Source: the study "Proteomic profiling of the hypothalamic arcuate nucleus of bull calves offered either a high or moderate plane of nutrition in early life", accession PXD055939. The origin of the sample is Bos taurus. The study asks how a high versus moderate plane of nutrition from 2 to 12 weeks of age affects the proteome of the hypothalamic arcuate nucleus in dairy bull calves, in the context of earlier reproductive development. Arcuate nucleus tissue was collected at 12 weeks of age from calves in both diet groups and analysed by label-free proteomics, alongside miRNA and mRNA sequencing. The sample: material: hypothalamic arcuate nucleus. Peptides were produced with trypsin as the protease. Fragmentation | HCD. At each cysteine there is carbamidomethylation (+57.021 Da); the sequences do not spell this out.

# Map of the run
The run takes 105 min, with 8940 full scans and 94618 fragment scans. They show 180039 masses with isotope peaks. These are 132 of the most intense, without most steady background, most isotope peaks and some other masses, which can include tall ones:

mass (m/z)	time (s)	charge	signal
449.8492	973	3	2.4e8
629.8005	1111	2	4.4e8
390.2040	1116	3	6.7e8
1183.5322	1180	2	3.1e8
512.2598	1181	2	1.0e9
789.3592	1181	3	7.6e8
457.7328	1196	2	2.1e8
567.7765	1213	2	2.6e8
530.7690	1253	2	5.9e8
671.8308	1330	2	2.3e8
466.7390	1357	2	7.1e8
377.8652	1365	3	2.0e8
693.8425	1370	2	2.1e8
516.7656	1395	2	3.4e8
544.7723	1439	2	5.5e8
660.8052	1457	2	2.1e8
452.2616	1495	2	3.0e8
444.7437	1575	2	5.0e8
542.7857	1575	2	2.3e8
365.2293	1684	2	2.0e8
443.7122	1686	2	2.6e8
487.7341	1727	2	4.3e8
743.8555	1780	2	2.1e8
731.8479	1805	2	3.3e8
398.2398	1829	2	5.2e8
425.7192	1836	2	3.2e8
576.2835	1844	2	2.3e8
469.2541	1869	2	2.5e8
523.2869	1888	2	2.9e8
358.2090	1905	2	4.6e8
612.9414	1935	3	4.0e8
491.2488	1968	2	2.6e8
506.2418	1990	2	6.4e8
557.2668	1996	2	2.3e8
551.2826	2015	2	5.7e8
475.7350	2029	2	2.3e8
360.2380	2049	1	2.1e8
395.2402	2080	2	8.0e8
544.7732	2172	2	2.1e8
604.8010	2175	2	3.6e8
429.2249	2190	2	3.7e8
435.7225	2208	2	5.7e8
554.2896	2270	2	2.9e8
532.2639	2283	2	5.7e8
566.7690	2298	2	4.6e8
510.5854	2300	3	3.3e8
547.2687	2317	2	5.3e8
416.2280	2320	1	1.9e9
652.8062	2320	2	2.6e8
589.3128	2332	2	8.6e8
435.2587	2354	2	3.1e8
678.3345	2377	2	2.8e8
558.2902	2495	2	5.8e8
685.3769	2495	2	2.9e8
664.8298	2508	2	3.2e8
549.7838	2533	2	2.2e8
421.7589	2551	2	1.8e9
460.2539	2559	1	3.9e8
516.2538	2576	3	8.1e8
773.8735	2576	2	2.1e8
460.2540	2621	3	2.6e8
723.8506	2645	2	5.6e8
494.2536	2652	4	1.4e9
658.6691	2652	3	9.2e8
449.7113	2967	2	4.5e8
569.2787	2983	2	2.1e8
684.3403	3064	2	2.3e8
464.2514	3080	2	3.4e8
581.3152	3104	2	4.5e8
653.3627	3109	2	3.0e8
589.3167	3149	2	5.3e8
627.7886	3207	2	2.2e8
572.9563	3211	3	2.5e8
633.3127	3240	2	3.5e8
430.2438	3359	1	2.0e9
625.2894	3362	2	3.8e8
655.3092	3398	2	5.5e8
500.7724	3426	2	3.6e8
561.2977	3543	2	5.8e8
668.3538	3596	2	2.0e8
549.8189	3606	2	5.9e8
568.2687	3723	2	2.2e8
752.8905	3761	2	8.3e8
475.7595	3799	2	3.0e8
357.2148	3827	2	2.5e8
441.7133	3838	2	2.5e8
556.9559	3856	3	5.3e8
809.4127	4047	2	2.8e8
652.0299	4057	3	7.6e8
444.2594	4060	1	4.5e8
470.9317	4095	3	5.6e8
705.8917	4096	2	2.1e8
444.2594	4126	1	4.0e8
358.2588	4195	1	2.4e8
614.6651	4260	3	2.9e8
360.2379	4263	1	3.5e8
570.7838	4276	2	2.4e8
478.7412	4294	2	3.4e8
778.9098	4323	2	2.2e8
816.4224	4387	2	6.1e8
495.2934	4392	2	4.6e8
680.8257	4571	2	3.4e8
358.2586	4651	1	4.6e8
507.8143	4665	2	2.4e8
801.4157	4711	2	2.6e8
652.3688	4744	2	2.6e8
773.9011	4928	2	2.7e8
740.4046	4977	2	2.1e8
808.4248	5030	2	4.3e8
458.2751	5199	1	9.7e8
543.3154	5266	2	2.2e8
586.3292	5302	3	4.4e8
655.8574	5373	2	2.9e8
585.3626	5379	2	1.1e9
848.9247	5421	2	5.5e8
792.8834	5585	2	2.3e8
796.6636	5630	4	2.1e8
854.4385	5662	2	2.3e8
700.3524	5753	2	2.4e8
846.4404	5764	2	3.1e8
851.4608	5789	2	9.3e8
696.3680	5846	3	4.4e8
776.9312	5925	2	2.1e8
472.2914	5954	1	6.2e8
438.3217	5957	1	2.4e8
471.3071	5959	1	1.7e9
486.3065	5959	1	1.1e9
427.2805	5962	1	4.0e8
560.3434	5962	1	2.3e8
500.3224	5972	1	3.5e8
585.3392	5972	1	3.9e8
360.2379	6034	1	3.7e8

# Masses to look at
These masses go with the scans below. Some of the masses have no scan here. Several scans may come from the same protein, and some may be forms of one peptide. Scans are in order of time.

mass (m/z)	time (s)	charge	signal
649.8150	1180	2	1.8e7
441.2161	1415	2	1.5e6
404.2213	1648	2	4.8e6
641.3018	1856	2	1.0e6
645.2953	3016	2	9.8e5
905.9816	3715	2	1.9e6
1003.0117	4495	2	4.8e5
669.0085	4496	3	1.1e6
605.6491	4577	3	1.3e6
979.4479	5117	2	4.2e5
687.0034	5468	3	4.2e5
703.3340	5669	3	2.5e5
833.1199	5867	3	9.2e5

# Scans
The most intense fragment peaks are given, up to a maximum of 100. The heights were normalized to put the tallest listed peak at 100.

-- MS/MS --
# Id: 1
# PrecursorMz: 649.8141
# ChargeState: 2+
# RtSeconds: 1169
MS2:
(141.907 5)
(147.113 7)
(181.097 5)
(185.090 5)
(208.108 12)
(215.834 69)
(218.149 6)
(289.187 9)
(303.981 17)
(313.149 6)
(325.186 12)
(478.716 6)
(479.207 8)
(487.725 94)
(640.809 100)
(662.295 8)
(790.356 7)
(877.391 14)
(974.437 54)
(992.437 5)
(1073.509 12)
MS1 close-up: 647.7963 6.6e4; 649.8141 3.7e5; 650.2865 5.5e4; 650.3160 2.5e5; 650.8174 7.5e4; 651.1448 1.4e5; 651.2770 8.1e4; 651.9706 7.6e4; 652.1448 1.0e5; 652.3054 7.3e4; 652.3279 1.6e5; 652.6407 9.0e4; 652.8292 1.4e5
Peak annotations: y1 +K 147.11 | y2 +A 218.15 | y3 +A 289.19 | y6 +EDE 662.30 | y7 +Q 790.36 | y8 +S 877.39 | y9 +P 974.44 | y9 2+ 487.73 | y10 +V 1073.51 | b3 +QPV 325.19 | y9-H2O 2+ 478.72 | y9-NH3 2+ 479.21 | b2-H2O 208.11 | b9-H2O 992.44 | p-H2O 2+ 640.81 | int. PS 185.09 | int. PSQ 313.15
Sequence: QPVPSQEDEAAK (99%)
From: Gamma-synuclein (SNCG, Q9NZ50)

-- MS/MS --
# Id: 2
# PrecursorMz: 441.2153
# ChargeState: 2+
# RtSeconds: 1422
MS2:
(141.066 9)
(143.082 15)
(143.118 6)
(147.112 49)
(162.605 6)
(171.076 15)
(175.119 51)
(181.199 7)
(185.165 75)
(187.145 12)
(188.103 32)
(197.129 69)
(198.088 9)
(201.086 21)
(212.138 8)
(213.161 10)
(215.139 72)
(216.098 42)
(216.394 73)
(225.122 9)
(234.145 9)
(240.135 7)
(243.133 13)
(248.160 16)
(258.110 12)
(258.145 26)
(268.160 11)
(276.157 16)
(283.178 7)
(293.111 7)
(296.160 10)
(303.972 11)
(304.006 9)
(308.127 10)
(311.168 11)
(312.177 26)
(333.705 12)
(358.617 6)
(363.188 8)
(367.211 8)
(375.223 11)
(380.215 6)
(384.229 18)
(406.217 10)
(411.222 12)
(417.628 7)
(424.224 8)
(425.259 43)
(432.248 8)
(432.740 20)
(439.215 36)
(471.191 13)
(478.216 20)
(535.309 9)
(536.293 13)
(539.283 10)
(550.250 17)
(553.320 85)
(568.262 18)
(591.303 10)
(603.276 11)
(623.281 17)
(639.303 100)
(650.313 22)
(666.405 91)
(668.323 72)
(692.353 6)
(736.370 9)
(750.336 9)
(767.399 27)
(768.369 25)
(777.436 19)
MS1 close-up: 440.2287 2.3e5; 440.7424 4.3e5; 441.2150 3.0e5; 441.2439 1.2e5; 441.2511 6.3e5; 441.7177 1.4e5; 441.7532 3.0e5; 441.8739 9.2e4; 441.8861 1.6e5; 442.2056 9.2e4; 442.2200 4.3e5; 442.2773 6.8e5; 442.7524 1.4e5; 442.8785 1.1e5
Peak annotations: y1 +K 147.11 | y2 +E 276.16 | y3 +Y 439.22 | y4 +E 568.26 | y5 +A 639.30 | b2 +EL 243.13 | y2-H2O 258.15 | y4-H2O 550.25 | b2-H2O 225.12 | b3-H2O 296.16 | a2 215.14
Sequence: ELAEYEK (99%)
From: Thialysine N-epsilon-acetyltransferase (SAT2, Q7PCJ8)

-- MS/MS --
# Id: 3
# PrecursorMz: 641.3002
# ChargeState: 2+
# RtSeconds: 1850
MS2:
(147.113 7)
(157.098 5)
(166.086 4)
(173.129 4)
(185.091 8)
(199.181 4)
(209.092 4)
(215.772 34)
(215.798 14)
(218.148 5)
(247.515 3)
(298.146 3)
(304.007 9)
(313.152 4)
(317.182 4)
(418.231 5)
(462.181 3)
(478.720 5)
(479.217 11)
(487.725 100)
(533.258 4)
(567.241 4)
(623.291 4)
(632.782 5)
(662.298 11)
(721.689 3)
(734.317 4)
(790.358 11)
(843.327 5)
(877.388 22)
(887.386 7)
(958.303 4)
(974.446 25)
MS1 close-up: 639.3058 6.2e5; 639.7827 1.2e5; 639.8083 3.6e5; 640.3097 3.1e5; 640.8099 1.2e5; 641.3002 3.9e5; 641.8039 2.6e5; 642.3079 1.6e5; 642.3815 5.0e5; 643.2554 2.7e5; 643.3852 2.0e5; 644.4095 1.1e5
Relative to scan 1, the neutral mass is about 17.03 Da lighter. Recurring here: scan 1's y1, y2, y6, y7, y8, y9 and y9 2+.
Peak annotations: y1 +K 147.11 | y2 +A 218.15 | y4 +EA 418.23 | y5 +D 533.26 | y6 +E 662.30 | y7 +Q 790.36 | y8 +S 877.39 | y9 +P 974.45 | y9 2+ 487.73 | b2 +[Gln->pyro-Glu]-QP 209.09 | y9-H2O 2+ 478.72 | y9-NH3 2+ 479.22 | p-NH3 2+ 632.78 | int. PS-CO 157.10 | int. PS 185.09 | int. PSQ 313.15
Sequence: [Gln->pyro-Glu]-QPVPSQEDEAAK (99%)
From: Gamma-synuclein (SNCG, Q9NZ50)

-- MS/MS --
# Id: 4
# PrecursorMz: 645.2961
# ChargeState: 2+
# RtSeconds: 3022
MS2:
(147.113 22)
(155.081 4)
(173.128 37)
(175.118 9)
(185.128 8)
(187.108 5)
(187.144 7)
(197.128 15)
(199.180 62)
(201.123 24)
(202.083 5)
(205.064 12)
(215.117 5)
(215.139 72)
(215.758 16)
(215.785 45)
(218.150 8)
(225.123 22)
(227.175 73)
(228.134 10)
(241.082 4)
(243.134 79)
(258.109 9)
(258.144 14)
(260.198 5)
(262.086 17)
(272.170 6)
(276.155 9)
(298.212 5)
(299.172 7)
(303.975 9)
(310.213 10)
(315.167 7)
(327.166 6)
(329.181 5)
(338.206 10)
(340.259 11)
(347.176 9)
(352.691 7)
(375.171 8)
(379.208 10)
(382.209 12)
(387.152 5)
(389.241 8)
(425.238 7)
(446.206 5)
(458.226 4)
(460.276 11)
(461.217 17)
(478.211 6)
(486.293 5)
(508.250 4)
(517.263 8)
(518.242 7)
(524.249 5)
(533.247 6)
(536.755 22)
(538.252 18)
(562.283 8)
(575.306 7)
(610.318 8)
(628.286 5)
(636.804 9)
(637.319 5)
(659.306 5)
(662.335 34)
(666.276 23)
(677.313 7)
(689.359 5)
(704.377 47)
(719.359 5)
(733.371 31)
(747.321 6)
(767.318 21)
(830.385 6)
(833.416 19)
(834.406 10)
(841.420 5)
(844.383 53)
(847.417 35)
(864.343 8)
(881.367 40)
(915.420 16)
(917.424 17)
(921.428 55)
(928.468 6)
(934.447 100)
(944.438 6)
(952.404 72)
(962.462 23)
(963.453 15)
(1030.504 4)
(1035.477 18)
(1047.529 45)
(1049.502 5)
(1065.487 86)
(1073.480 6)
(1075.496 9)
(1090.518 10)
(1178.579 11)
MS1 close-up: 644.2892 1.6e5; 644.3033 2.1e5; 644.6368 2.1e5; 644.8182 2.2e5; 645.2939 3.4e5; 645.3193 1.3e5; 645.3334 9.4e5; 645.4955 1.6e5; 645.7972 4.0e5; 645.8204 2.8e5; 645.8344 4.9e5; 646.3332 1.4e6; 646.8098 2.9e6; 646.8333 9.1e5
Peak annotations: y1 +K 147.11 | y7 844.38 | y8 +A 915.42 | b2 +M[Oxidation]G 205.06 | b3 +G 262.09 | b4 +L 375.17 | b5 +A 446.21 | b5-CH4SO 382.21 | a4 347.18
Sequence: M[Oxidation]GGLAPPDDSWK (90%)
From: glutamate carboxypeptidase II (FOLH1, F1MUP1)
Probably co-isolated: ELISNASDALEK (2+), giving b2 243.13 | y2 276.16 | y3 389.24 | y4 460.28 | y5 575.31 | y6 662.34 | y7 733.37 | b8 830.39 | y8 847.42 | y9 934.45 | y10 1047.53

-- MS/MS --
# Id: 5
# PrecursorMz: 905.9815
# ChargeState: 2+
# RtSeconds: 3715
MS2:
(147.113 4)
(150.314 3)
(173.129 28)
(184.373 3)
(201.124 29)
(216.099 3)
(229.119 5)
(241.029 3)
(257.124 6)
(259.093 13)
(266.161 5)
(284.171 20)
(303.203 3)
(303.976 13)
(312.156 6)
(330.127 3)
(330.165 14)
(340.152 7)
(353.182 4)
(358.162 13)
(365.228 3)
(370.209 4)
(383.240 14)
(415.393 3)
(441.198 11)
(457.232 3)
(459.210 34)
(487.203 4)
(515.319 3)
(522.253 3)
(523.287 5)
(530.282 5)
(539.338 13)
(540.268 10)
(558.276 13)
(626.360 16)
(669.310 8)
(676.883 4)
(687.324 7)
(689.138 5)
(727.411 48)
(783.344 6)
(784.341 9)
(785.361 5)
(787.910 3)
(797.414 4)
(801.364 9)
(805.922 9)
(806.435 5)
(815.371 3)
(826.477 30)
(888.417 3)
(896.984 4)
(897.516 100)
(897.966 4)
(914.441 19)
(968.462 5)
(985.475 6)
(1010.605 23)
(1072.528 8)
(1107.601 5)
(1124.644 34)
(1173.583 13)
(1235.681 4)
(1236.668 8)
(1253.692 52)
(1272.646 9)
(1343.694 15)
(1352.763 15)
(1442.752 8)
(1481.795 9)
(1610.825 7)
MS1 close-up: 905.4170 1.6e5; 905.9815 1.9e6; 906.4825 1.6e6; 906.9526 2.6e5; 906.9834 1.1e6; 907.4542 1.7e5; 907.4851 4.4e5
Peak annotations: y1 +K 147.11 | y2 +H 284.17 | y3 +V 383.24 | y5 +GV 539.34 | y6 +S 626.36 | y7 +T 727.41 | y8 +V 826.48 | y9 +A 897.52 | y10 +I 1010.61 | y11 +N 1124.64 | y12 +E 1253.69 | y13 +V 1352.76 | y13 2+ 676.88 | y14 +E 1481.80 | y15 +E 1610.83 | y15 2+ 805.92 | b2 +TV 201.12 | b3 +E 330.17 | b4 +E 459.21 | b5 +V 558.28 | b6 +E 687.32 | b7 +N 801.36 | b8 +I 914.44 | b9 +A 985.48 | b12 +VTS 1272.65 | y2-H2O 266.16 | y3-H2O 365.23 | y11-NH3 1107.60 | y12-H2O 1235.68 | y12-NH3 1236.67 | y15-NH3 2+ 797.41 | b3-H2O 312.16 | b4-H2O 441.20 | b5-H2O 540.27 | b6-H2O 669.31 | b7-H2O 783.34 | b7-NH3 784.34 | b9-NH3 968.46 | a2 173.13 | a5 530.28 | p-H2O 2+ 896.98 | int. VE 229.12 | int. EE 259.09 | int. VEE-H2O 340.15 | int. VEE 358.16 | int. VEEV 457.23 | int. EEVE 487.20
Sequence: TVEEVENIAVTSGVVHK (99%)
From: Gamma-synuclein (SNCG, Q9NZ50)

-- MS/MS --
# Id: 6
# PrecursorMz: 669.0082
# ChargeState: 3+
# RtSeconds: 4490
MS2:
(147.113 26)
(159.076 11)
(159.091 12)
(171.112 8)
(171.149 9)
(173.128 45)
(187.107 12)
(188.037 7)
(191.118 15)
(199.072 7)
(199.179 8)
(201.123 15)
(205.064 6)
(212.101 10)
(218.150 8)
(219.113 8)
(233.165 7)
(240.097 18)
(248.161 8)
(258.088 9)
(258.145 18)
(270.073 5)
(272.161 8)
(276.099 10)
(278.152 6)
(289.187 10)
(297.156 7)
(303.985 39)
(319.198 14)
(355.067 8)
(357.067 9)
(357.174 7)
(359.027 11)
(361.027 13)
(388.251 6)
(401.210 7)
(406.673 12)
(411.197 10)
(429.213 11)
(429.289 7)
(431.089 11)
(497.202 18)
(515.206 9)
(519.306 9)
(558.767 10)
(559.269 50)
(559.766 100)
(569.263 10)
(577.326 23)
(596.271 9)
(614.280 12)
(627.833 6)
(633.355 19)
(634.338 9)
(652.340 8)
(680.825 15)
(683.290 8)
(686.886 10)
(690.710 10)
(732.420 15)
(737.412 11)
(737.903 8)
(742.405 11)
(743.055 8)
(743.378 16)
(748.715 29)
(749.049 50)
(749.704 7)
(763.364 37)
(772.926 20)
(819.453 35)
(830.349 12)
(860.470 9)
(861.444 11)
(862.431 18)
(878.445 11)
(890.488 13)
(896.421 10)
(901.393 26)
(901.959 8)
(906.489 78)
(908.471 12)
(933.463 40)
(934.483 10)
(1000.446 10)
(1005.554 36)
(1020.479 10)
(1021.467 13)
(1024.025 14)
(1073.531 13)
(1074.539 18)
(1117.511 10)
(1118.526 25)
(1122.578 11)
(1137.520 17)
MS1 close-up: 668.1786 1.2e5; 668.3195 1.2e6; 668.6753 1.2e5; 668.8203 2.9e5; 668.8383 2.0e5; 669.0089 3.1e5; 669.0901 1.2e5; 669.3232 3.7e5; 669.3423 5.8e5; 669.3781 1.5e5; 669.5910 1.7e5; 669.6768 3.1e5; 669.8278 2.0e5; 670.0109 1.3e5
Peak annotations: y1 +K 147.11 | y2 +T 248.16 | y3 +A 319.20 | y5 +TV 519.31 | y6 +N 633.36 | y7 +V 732.42 | y8 +S 819.45 | y9 +S 906.49 | y10 +V 1005.55 | b5 515.21 | b6 +V 614.28 | b8 +SE 830.35 | b9 +A 901.39 | b10 +V 1000.45 | y4-NH3 2+ 201.12 | y16-NH3 2+ 772.93 | b2-H2O 240.10 | b5-H2O 497.20 | b6-H2O 596.27 | b7-H2O 683.29 | int. AVS 258.15 | int. TVA 272.16 | int. AN[Deamidated]AV 357.17
Sequence: EQAN[Deamidated]AVSEAVVSSVNTVATK (95%)
From: Gamma-synuclein (SNCG, Q9NZ50)

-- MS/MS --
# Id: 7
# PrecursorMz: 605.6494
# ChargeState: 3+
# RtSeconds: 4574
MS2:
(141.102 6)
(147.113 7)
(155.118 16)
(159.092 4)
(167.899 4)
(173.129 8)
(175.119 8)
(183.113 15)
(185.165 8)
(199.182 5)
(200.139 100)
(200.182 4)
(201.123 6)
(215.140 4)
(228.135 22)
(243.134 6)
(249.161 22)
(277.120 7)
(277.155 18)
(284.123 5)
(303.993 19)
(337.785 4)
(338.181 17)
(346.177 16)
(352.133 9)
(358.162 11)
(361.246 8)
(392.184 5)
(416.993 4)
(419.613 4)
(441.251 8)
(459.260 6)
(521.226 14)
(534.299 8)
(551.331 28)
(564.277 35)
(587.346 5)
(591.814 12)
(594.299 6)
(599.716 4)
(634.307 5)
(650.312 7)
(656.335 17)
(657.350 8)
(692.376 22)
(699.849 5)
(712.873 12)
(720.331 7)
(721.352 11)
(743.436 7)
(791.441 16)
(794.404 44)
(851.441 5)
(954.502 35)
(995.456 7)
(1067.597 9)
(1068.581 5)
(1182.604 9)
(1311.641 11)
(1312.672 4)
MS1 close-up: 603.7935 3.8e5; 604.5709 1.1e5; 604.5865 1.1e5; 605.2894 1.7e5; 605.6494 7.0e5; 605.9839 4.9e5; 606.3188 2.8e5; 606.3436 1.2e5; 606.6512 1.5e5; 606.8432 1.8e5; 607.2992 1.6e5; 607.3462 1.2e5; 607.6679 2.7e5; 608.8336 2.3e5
Peak annotations: y1 +R 175.12 | y2 +Y 338.18 | y4 +PE 564.28 | y5 +K 692.38 | y6 +V 791.44 | y7 +Y 954.50 | y8 +I 1067.60 | y8 2+ 534.30 | y9 +D 1182.60 | y9 2+ 591.81 | y10 +E 1311.64 | y10 2+ 656.34 | y11 2+ +L 712.87 | y12 2+ +Y 794.40 | b2 +NI 228.14 | a2 200.14 | int. LE-CO 215.14 | int. LE 243.13 | int. IY-CO 249.16 | int. IY 277.16 | int. LED 358.16 | int. DIY 392.18 | int. YLED 521.23
Sequence: NIYLEDIYVKPEYR (99%)
From: Thialysine N-epsilon-acetyltransferase (SAT2, Q7PCJ8)

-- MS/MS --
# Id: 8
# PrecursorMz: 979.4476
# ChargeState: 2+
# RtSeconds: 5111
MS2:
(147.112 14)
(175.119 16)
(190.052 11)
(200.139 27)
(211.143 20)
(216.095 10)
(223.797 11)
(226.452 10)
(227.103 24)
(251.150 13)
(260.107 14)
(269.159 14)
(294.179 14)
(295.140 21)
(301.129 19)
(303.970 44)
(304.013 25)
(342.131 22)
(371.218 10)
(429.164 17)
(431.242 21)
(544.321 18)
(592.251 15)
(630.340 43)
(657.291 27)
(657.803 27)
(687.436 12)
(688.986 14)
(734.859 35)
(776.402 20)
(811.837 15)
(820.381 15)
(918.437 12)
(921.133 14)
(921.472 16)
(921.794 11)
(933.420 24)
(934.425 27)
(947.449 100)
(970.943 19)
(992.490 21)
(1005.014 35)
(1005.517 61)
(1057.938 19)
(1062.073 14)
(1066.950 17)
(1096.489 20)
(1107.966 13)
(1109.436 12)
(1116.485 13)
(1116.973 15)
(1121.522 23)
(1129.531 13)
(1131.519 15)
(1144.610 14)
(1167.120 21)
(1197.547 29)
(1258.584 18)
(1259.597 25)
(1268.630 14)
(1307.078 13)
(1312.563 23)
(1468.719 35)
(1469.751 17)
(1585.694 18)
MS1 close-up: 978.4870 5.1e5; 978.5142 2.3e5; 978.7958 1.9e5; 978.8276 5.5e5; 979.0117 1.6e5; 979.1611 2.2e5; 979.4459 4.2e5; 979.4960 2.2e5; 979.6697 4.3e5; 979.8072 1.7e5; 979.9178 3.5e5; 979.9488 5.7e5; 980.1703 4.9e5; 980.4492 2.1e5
Peak annotations: y1 +R 175.12 | y7 776.40 | y9 +TD 992.49 | y10 +E 1121.52 | y11 +H 1258.58 | y13 +PL 1468.72 | y13 2+ 734.86 | b1 +[Acetyl]-M[Oxidation] 190.05 | p-CH4SO 2+ 947.45 | p-NH3 2+ 970.94 | y11 iso1 1259.60
Sequence: [Acetyl]-M[Oxidation]WNPLHETDSASVAWR (90%)
From: glutamate carboxypeptidase II (FOLH1, F1MUP1)

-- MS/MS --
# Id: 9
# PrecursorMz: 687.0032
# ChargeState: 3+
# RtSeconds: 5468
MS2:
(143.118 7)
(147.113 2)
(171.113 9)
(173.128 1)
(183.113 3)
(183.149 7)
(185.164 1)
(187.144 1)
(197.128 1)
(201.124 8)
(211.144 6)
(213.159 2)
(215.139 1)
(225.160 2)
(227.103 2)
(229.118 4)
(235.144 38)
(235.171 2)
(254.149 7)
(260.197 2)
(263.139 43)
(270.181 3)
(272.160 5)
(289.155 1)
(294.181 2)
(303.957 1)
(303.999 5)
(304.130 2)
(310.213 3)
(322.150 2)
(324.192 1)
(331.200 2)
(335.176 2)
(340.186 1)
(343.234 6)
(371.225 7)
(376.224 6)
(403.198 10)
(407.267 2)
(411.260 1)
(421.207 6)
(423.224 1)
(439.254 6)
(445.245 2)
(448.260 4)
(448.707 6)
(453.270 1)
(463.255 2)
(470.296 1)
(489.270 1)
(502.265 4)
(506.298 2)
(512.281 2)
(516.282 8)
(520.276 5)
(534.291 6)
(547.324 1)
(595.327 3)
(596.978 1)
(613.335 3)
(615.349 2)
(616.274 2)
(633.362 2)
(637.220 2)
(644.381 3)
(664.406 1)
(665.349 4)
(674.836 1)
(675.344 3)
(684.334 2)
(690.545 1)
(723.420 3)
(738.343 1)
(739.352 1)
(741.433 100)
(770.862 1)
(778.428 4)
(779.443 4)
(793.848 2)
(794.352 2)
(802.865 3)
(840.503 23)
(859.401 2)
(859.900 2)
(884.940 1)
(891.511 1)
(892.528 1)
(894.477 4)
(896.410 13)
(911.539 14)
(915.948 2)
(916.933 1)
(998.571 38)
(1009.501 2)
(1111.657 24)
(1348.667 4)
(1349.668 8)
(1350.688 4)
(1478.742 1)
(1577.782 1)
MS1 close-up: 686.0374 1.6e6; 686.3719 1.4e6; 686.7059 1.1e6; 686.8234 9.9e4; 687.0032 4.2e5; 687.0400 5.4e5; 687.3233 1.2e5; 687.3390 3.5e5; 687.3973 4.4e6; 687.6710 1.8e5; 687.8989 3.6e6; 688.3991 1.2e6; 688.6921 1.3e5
Peak annotations: y2 +M[Oxidation]R 322.15 | y10 2+ 616.27 | y12 2+ +MI 738.34 | y13 2+ +E 802.87 | y14 2+ +L 859.40 | y15 2+ +L 915.95 | b2 +EV 229.12 | y13-CH4SO 2+ 770.86 | y13-H2O 2+ 793.85 | y13-NH3 2+ 794.35 | b3-H2O 324.19 | a2 201.12 | y14 2+ iso1 859.90
Sequence: EVLLEMIHSIQNSQDM[Oxidation]R (85%); alternatively something else (15%)
From: BAG family molecular chaperone regulator 2 (BAG2, Q3ZBG5)
Probably co-isolated: YVISAVPPVLGMK (2+), giving y1 147.11 | b2 263.14 | y3 335.18 | b3 376.22 | y4 448.26 | b4 463.26 | b5 534.29 | y5 547.32 | b6 633.36 | y6 644.38 | y7 741.43 | y8 840.50 | y9 911.54 | y10 998.57 | y11 1111.66

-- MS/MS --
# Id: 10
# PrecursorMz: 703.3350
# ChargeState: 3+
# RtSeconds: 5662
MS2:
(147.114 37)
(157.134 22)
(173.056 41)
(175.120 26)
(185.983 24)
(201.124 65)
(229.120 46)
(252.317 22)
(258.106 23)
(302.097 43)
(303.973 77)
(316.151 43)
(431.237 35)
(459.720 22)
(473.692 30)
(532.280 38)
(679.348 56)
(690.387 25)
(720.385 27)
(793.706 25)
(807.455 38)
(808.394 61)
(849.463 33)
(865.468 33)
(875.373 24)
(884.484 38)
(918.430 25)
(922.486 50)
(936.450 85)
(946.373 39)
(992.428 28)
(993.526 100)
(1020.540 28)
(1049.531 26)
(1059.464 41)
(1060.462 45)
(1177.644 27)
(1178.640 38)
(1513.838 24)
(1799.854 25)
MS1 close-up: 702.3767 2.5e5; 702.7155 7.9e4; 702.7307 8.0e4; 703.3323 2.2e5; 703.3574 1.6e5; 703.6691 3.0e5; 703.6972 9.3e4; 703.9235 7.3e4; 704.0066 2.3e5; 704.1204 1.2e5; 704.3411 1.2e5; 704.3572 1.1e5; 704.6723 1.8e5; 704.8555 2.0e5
Peak annotations: y1 +R 175.12 | y4 +GAQ 431.24 | y5 +T 532.28 | y6 +F 679.35 | y7 +E 808.39 | y8 +Q 936.45 | y9 +I 1049.53 | b7 946.37 | b7 2+ 473.69 | b8 +L 1059.46 | y8-H2O 918.43 | y8-H2O 2+ 459.72 | b8 iso1 1060.46
Sequence: YHDLECQLIQEFTGAQR (99%)
From: Exocyst complex component 5 (EXOC5, F1MC71)

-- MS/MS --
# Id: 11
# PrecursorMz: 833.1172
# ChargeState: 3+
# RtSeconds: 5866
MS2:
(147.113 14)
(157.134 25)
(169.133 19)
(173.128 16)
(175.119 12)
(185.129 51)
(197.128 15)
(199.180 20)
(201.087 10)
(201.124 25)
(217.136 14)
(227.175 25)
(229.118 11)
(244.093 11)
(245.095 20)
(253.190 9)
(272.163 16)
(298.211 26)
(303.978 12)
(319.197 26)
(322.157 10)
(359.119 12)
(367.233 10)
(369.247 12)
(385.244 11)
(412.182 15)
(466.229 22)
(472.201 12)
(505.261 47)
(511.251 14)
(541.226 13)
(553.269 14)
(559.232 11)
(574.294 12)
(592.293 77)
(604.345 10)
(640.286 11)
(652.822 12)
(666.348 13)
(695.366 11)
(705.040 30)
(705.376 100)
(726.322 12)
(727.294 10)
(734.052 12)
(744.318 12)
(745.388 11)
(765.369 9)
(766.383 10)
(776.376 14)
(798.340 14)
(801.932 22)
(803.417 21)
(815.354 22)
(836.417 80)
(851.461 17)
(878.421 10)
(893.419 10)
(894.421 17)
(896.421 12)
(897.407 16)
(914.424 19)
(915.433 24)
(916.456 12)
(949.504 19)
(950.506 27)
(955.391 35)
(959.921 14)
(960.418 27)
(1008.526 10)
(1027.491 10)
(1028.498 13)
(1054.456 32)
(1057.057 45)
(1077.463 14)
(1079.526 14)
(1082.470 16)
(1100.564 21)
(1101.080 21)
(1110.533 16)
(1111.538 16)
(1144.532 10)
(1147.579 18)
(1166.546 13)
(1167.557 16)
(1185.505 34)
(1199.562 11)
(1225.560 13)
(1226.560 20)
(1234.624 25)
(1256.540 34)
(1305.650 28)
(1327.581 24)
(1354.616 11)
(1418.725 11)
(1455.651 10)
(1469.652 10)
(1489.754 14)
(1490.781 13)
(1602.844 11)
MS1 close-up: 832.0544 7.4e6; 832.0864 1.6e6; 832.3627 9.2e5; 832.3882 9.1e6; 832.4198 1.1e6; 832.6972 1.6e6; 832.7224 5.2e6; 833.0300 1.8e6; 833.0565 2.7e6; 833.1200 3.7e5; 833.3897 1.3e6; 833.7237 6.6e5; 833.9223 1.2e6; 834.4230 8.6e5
Peak annotations: y1 +R 175.12 | y4 +YNT 553.27 | y5 +L 666.35 | y6 +H 803.42 | y10 1147.58 | y10 2+ 574.29 | y11 +S 1234.62 | y12 +A 1305.65 | y13 +L 1418.73 | y14 +A 1489.75 | y14 2+ 745.39 | y15 +L 1602.84 | y15 2+ 801.93 | y16 2+ +V 851.46 | y19 2+ +DAQ 1008.53 | y20 2+ +P 1057.06 | y21 2+ +S 1100.56 | y21 3+ 734.05 | b2 +LA 185.13 | b3 +L 298.21 | b4 +S 385.24 | b4-H2O 367.23 | a2 157.13 | int. LALA 369.25 | int. PDAQ 412.18 | int. PDAQV 511.25
Sequence: LALSPDAQVLALASGSSIHLYNTR (99%)
From: Transducin beta-like protein 2 (TBL2, Q0P5H6)
Probably co-isolated: AEGSDVANAVLDGADCIMLSGETAK (3+), giving y1 147.11 | b2 201.09 | y3 319.20 | y5 505.26 | b6 559.23 | y6 592.29 | y7 705.38 | b8 744.32 | b9 815.35 | y8 836.42 | b10 914.42 | y9 949.50

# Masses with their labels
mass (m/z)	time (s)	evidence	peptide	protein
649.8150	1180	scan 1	QPVPSQEDEAAK	SNCG
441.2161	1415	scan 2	ELAEYEK	SAT2
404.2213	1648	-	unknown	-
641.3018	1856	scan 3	[Gln->pyro-Glu]-QPVPSQEDEAAK	SNCG
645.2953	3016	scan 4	M[Oxidation]GGLAPPDDSWK	FOLH1
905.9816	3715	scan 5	TVEEVENIAVTSGVVHK	SNCG
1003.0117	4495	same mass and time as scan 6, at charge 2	EQAN[Deamidated]AVSEAVVSSVNTVATK	SNCG
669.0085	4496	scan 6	EQAN[Deamidated]AVSEAVVSSVNTVATK	SNCG
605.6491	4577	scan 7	NIYLEDIYVKPEYR	SAT2
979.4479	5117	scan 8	[Acetyl]-M[Oxidation]WNPLHETDSASVAWR	FOLH1
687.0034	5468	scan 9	EVLLEMIHSIQNSQDM[Oxidation]R	BAG2
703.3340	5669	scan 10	YHDLECQLIQEFTGAQR	EXOC5
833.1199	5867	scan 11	LALSPDAQVLALASGSSIHLYNTR	TBL2

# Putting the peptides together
- Scans 1, 3, 5 and 6: 3 peptides of Gamma-synuclein (SNCG, Q9NZ50). These scans cover residues 61-97 and 102-113 of its 127 residues.
- Scans 2 and 7: 2 peptides of Thialysine N-epsilon-acetyltransferase (SAT2, Q7PCJ8). These scans cover residues 23-29 and 88-101 of its 170 residues.
- Scans 4 and 8: 2 peptides of glutamate carboxypeptidase II (FOLH1, F1MUP1). These scans cover residues 1-16 and 313-324 of its 754 residues.